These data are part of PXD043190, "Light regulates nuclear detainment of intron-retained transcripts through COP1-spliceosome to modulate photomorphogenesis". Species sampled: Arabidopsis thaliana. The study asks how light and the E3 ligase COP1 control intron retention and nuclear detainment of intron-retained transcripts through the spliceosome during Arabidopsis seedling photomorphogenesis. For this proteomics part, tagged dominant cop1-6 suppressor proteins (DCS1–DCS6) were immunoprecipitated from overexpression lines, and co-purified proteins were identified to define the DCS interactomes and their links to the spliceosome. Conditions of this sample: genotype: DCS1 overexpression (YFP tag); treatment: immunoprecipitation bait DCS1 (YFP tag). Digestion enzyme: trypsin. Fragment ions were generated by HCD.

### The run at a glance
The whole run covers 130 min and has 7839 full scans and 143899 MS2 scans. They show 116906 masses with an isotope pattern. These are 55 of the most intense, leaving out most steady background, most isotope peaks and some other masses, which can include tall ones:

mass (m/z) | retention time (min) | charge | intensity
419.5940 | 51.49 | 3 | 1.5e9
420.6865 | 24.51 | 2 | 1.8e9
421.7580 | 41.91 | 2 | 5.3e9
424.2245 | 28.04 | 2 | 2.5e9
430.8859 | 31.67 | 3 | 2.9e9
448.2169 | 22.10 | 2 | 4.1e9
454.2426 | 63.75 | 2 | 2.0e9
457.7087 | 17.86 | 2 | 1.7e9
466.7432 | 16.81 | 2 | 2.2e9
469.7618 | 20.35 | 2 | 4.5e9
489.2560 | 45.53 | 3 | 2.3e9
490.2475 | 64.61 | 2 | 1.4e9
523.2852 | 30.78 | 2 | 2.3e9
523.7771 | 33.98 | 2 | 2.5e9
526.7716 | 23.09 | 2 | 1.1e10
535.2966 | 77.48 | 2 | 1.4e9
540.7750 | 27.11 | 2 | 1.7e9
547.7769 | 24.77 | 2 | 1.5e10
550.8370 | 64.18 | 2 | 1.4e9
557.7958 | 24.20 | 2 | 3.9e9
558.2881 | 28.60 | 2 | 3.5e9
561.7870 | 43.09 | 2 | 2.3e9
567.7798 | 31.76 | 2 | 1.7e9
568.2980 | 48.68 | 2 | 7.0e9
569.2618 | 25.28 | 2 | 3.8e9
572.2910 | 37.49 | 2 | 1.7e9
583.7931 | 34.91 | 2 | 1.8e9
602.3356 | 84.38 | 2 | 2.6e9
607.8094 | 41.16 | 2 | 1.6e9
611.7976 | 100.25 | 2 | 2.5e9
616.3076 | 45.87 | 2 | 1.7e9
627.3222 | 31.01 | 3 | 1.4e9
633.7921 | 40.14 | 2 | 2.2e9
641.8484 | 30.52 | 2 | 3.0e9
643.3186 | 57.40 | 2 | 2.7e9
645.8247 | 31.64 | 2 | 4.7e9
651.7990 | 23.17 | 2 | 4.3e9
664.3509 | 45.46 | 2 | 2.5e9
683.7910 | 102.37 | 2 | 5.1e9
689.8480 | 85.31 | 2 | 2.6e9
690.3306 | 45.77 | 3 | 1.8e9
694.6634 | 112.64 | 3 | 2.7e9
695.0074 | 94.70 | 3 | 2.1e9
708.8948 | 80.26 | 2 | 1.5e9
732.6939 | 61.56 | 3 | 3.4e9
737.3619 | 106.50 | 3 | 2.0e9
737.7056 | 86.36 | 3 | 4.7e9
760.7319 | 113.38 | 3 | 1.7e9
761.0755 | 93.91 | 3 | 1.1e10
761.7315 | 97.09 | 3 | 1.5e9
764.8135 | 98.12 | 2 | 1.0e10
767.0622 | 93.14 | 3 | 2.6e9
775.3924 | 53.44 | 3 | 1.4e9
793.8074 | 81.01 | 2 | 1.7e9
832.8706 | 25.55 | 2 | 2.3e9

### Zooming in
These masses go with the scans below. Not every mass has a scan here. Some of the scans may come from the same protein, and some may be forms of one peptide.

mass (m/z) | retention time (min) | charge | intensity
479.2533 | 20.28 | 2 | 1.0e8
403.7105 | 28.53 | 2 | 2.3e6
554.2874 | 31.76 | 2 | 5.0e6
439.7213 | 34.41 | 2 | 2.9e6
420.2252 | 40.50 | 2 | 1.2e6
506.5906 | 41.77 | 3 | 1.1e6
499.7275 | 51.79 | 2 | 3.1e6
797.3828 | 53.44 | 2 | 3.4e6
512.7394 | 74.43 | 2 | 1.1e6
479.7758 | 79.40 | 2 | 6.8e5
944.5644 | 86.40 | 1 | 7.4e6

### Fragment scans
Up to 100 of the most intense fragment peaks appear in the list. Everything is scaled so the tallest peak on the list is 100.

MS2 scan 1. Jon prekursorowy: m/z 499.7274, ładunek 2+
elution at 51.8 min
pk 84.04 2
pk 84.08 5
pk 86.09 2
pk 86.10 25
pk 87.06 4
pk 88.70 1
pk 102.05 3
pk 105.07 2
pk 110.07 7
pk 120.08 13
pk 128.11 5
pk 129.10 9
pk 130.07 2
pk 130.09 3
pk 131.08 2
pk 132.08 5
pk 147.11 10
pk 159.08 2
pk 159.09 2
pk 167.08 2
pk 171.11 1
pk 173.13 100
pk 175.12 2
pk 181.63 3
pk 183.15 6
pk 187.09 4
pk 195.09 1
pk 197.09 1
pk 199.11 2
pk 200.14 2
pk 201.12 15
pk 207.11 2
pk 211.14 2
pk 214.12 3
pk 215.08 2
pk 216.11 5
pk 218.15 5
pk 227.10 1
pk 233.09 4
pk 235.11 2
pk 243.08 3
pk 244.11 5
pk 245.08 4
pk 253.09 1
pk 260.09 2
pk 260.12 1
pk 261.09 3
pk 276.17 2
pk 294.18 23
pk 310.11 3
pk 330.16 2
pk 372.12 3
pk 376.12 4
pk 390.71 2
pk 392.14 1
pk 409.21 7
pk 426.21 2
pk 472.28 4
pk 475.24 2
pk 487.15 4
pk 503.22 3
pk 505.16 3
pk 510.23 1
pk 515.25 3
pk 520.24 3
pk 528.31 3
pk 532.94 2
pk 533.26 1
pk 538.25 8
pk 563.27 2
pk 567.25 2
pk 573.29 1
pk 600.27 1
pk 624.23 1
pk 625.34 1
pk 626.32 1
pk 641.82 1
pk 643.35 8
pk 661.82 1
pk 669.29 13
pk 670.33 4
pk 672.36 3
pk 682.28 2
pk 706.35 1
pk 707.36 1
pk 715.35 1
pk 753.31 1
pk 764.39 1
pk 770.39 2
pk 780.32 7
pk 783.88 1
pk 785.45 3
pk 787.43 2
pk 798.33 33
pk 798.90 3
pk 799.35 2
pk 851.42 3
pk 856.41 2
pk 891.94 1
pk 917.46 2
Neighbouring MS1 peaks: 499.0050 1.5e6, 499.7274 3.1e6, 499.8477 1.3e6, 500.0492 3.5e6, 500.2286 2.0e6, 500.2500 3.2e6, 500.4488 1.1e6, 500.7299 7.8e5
Peaks accounted for:
84.04 → immonium E-H2O
84.08 → immonium K-NH3
86.10 → immonium L/I
102.05 → immonium E
120.08 → immonium F
129.10 → y1-H2O
130.09 → y1-NH3
147.11 → y1
173.13 → a2
201.12 → b2
233.09 → int(EM-CO)
243.08 → int(EM-H2O)
245.08 → int(ED)
261.09 → int(EM)
276.17 → y2-H2O
294.18 → y2
330.16 → b3
376.12 → int(MED)
392.14 → int(EDF)
409.21 → y3
505.16 → int(EMED)
520.24 → y4-H2O
538.25 → y4
669.29 → y5
780.32 → y6-H2O
798.33 → y6
Candidate peptides:
- SIEMEDFK (confidence 0.99)

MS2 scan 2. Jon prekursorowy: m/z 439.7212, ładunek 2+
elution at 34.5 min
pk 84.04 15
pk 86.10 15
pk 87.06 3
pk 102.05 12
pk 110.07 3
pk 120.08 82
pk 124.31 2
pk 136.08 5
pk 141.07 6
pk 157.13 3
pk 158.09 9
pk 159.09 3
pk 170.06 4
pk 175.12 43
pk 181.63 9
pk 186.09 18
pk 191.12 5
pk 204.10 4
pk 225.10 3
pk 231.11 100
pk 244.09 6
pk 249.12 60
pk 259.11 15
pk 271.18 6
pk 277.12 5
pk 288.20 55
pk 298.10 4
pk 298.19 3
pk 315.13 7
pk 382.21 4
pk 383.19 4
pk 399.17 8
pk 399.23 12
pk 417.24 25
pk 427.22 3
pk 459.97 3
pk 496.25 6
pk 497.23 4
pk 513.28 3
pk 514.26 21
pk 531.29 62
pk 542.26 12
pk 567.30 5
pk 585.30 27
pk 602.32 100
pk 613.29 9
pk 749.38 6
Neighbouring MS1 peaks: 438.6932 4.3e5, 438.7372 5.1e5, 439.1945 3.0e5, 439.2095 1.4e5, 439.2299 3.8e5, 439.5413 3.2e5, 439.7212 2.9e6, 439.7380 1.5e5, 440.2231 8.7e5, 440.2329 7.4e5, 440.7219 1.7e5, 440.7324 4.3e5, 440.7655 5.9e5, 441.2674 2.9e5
Peaks accounted for:
84.04 → immonium E-H2O
86.10 → immonium L/I
87.06 → immonium N
102.05 → a1
120.08 → immonium F
158.09 → y1-NH3
175.12 → y1
244.09 → int(NE)
249.12 → a2
259.11 → b2-H2O
271.18 → y2-NH3
277.12 → b2
288.20 → y2
315.13 → int(ANE)
399.23 → y3-H2O
417.24 → y3
513.28 → y4-H2O
514.26 → y4-NH3
531.29 → y4
585.30 → y5-NH3
602.32 → y5
Candidate peptides:
- EFANELR (confidence 0.99)

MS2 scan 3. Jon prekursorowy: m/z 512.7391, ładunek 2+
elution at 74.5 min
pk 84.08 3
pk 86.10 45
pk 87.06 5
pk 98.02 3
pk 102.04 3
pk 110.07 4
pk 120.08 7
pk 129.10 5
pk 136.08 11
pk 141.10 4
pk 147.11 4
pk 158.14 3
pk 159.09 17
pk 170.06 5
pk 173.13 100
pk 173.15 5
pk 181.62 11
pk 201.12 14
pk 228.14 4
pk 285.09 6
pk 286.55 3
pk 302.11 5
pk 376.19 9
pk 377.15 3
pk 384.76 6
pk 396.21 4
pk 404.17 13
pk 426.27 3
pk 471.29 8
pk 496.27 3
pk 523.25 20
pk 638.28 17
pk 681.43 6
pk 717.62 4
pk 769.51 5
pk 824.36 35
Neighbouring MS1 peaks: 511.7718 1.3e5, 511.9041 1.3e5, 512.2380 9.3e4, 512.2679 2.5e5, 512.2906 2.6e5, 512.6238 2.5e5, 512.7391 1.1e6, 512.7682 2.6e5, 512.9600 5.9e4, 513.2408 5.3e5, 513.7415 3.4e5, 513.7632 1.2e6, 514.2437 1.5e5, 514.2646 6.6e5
Peaks accounted for:
84.08 → immonium K-NH3
86.10 → immonium L/I
87.06 → immonium N
120.08 → immonium F
129.10 → y1-H2O
147.11 → y1
159.09 → immonium W
173.13 → a2
201.12 → b2
302.11 → int(WD)
376.19 → y3
377.15 → int(DFN)
404.17 → y6-NH3^2
523.25 → y4
638.28 → y5
824.36 → y6
Candidate peptides:
- SIWDFNDK (confidence 0.99)

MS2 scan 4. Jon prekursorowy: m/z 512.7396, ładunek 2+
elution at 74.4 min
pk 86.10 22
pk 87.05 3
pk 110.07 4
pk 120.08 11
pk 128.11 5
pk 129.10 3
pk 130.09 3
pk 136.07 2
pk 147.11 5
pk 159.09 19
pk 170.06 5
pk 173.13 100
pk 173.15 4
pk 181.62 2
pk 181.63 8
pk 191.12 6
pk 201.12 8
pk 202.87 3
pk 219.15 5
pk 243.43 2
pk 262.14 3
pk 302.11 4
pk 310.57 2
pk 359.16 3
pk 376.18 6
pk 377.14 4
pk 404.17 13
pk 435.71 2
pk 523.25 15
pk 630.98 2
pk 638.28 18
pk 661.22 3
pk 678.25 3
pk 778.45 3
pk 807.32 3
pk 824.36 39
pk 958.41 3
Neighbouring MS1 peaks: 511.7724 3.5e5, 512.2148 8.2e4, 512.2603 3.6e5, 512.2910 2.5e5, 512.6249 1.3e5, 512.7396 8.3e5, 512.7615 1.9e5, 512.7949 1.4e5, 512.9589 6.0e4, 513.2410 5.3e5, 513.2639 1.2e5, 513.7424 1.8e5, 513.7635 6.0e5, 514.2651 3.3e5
The same precursor as scan 3 and at about the same time. The peaks in common include that scan's b2, y1, y3, y4, y5 and y6.
Peaks accounted for:
86.10 → immonium L/I
87.05 → immonium N
120.08 → immonium F
129.10 → y1-H2O
130.09 → y1-NH3
147.11 → y1
159.09 → immonium W
173.13 → a2
201.12 → b2
262.14 → y2
302.11 → int(WD)
359.16 → y3-NH3
376.18 → y3
377.14 → int(DFN)
404.17 → y6-NH3^2
523.25 → y4
638.28 → y5
807.32 → y6-NH3
824.36 → y6
Candidate peptides:
- SIWDFNDK (confidence 0.99)

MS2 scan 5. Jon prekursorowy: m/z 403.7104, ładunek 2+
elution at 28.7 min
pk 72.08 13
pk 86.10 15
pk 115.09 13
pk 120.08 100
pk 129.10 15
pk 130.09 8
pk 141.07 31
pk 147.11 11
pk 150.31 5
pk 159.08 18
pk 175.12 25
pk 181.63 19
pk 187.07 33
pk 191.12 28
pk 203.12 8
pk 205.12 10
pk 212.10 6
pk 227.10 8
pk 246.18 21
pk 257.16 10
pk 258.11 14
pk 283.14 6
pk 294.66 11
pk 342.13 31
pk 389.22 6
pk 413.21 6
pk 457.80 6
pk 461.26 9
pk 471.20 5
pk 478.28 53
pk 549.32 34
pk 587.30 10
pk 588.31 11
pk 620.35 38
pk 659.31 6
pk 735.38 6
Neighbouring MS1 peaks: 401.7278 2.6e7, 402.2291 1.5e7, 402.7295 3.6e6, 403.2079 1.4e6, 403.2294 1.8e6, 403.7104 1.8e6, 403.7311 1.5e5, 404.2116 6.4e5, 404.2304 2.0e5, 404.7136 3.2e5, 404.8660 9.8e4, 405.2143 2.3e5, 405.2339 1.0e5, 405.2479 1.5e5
Peaks accounted for:
72.08 → immonium V
120.08 → immonium F
159.08 → a2
175.12 → y1
187.07 → b2
257.16 → y2-NH3
258.11 → b3
461.26 → y4-NH3
478.28 → y4
549.32 → y5
620.35 → y6
735.38 → y7
Candidate peptides:
- ADAAGFVR (confidence 0.90)

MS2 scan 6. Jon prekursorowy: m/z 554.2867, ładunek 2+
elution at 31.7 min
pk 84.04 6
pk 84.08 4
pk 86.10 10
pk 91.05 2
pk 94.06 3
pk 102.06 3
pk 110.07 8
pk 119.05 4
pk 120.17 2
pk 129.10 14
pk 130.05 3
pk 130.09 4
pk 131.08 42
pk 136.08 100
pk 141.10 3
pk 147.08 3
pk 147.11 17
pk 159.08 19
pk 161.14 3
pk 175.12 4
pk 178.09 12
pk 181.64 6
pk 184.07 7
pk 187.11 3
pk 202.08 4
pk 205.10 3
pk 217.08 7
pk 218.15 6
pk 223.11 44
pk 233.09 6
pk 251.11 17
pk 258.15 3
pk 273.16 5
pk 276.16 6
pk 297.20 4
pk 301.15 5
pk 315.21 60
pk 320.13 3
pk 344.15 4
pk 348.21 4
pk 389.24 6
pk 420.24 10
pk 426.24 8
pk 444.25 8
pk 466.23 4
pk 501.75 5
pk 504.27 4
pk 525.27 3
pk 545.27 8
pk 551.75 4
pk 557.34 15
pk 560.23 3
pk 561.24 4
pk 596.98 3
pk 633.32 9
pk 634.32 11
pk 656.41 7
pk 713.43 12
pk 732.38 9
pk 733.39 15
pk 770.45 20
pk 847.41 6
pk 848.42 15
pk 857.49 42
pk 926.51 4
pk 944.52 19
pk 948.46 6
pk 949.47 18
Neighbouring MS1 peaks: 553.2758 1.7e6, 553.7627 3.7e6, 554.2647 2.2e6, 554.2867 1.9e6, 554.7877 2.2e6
Peaks accounted for:
84.04 → immonium E-H2O
84.08 → immonium K-NH3
86.10 → immonium L/I
102.06 → immonium E
129.10 → y1-H2O
130.09 → y1-NH3
136.08 → immonium Y
147.11 → y1
184.07 → int(SGG-H2O)
202.08 → int(SGG)
218.15 → y2
223.11 → a2
233.09 → b2-H2O
251.11 → b2
297.20 → y3-H2O
301.15 → int(SGGV)
315.21 → y3
320.13 → b3-H2O
420.24 → y9-H2O^2
426.24 → y4-H2O
444.25 → y4
557.34 → y5
656.41 → y6
713.43 → y7
770.45 → y8
857.49 → y9
926.51 → y10-H2O
944.52 → y10
Candidate peptides:
- YSSGGVLEPAK (confidence 0.99)

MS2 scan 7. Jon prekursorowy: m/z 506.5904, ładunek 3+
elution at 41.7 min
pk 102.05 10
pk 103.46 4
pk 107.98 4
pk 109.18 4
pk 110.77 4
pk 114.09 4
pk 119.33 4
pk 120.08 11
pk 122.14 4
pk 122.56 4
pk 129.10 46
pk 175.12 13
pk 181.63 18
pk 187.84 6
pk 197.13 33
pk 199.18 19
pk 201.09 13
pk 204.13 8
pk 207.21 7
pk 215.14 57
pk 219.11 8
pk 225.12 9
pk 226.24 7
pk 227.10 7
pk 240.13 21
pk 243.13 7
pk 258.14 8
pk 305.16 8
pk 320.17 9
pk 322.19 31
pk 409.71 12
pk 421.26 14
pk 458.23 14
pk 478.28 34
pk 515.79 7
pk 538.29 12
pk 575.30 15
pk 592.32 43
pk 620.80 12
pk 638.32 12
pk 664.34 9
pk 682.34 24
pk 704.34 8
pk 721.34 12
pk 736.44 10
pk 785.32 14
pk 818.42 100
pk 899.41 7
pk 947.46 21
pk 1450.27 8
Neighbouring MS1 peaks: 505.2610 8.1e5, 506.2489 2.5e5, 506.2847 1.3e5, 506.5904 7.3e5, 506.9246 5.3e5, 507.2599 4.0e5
Peaks accounted for:
102.05 → a1
120.08 → immonium F
175.12 → y1
201.09 → int(AE)
215.14 → a2
225.12 → b2-H2O
227.10 → int(EP)
240.13 → int(EK-H2O)
243.13 → b2
258.14 → int(EK)
305.16 → y2-NH3
322.19 → y2
409.71 → y7^2
421.26 → y3
458.23 → int(AEKE)
478.28 → y4
538.29 → y9^2
575.30 → y5-NH3
592.32 → y5
638.32 → y11^2
682.34 → b6-H2O
704.34 → y6-NH3
818.42 → y7
947.46 → y8
Candidate peptides:
- ELAEKEPENGVFR (confidence 0.99)

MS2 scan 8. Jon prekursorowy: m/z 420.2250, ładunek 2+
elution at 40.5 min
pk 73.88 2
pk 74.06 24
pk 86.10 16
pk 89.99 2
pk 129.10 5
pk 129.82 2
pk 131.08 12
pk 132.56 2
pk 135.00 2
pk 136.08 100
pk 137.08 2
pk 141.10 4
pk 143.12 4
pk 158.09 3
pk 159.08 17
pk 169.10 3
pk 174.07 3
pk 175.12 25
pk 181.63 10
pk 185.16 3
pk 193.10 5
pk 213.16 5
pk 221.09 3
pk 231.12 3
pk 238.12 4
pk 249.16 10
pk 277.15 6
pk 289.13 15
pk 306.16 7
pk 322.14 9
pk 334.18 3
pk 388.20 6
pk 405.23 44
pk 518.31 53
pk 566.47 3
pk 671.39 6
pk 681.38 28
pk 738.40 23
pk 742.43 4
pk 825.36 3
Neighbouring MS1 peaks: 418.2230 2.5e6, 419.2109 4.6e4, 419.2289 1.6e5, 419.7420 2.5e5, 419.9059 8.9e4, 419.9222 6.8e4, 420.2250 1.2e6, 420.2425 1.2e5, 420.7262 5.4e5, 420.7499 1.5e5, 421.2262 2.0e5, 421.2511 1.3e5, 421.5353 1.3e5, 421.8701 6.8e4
Peaks accounted for:
74.06 → a1
86.10 → immonium L/I
131.08 → a2
136.08 → immonium Y
158.09 → y1-NH3
159.08 → b2
175.12 → y1
185.16 → int(IV-CO)
193.10 → int(GY-CO)
213.16 → int(IV)
221.09 → int(GY)
231.12 → int(VM)
249.16 → int(YI-CO)
277.15 → int(YI)
289.13 → y2-NH3
306.16 → y2
322.14 → b3
334.18 → int(GYI)
388.20 → y3-NH3
405.23 → y3
518.31 → y4
681.38 → y5
738.40 → y6
Candidate peptides:
- TGYIVMR (confidence 0.99)

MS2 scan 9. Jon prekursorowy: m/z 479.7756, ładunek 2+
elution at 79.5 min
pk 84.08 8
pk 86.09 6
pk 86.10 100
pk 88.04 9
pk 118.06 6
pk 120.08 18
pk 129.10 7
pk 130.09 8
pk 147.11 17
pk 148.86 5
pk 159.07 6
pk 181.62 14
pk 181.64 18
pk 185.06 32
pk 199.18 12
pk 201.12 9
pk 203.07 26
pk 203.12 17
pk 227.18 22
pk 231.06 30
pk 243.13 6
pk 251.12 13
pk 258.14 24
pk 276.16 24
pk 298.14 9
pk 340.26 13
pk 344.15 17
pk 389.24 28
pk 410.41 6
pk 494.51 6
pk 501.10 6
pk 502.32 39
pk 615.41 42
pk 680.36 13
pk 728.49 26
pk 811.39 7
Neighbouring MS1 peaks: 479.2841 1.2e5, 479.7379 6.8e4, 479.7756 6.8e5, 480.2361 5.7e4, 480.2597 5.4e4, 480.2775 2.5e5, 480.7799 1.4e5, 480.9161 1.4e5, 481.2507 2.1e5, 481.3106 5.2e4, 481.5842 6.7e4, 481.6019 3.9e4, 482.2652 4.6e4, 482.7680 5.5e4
Peaks accounted for:
84.08 → immonium K-NH3
86.10 → immonium L/I
88.04 → a1
129.10 → y1-H2O
130.09 → y1-NH3
147.11 → y1
199.18 → int(LL-CO)
203.07 → a2
227.18 → int(LL)
231.06 → b2
243.13 → int(LE)
258.14 → y2-H2O
276.16 → y2
340.26 → int(LLL)
344.15 → b3
389.24 → y3
502.32 → y4
615.41 → y5
728.49 → y6
Candidate peptides:
- DDLLLLEK (confidence 0.99)

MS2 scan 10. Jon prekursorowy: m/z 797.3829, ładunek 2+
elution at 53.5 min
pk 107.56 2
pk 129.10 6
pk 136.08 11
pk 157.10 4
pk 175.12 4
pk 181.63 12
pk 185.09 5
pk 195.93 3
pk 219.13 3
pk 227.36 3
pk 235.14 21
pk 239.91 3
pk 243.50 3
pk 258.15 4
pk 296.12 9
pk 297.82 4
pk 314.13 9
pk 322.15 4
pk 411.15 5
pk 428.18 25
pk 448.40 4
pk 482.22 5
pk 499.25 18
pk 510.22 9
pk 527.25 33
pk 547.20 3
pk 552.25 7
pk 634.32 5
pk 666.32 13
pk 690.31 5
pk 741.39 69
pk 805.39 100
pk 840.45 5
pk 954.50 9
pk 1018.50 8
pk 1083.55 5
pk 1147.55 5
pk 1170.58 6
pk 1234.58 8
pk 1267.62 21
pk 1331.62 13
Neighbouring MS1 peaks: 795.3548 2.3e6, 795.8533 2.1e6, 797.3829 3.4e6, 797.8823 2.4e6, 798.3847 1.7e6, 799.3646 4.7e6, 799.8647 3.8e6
Peaks accounted for:
129.10 → int(GV-CO)
136.08 → immonium Y
157.10 → int(GV)
175.12 → y1
185.09 → int(PS)
235.14 → a2
296.12 → int(PSE-H2O)
314.13 → int(PSE)
322.15 → y2
428.18 → int(PSEN)
527.25 → int(PSENV)
552.25 → y4
666.32 → y12^2
690.31 → b6
741.39 → y7-CH4SO
805.39 → y7
840.45 → y8-CH4SO
954.50 → y9-CH4SO
1018.50 → y9
1147.55 → y10
1170.58 → y11-CH4SO
1234.58 → y11
1267.62 → y12-CH4SO
1331.62 → y12
Candidate peptides:
- VYPSENVPGVTEM[Oxidation]R (confidence 0.99)

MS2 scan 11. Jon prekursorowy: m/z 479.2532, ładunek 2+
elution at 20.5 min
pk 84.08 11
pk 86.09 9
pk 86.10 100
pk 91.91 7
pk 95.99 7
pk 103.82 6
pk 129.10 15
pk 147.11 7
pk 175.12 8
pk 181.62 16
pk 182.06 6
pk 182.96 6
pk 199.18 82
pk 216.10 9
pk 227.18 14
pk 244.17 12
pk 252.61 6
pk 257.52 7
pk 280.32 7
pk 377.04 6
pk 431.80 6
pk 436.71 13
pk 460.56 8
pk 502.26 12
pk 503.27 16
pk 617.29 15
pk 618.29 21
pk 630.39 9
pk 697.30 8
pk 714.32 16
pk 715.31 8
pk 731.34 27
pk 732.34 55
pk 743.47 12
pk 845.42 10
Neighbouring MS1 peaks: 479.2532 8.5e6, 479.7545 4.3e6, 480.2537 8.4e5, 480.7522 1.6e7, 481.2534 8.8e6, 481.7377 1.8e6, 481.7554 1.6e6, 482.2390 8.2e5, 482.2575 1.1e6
Peaks accounted for: no assignments
Candidate peptides: unknown

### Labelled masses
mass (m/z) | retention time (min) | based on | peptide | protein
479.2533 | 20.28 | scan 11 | unknown | -
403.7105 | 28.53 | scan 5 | ADAAGFVR | SEC3A (or a close relative)
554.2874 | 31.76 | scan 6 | YSSGGVLEPAK | SEC3A (or a close relative)
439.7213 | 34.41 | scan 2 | EFANELR | SEC3A
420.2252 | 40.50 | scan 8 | TGYIVMR | CBSDUFCH1 (or a close relative)
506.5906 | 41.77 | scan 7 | ELAEKEPENGVFR | CBSDUFCH1 (or a close relative)
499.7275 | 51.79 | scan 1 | SIEMEDFK | PNSB5
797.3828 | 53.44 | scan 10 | VYPSENVPGVTEM[Oxidation]R | SEC3A (or a close relative)
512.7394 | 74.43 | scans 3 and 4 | SIWDFNDK | PNSB5
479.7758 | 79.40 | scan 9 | DDLLLLEK | LCB1
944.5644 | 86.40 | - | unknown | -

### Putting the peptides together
- Scans 1, 3 and 4: 2 peptides of Photosynthetic NDH subunit of subcomplex B 5, chloroplastic (PNSB5, Q9FG89). These scans cover residues 71-78 and 188-195 of its 212 residues.
- Scans 2, 5, 6 and 10: 4 peptides of Exocyst complex component SEC3A (SEC3A, Q9SX85). These scans cover residues 75-85, 468-474, 630-637 and 868-881 of its 887 residues. 3 of the peptides could also come from a close relative.
- Scans 7 and 8: 2 peptides of Putative DUF21 domain-containing protein At3g13070, chloroplastic (CBSDUFCH1, Q9LK65). These scans cover residues 192-204 and 495-501 of its 661 residues. Each could also come from a close relative.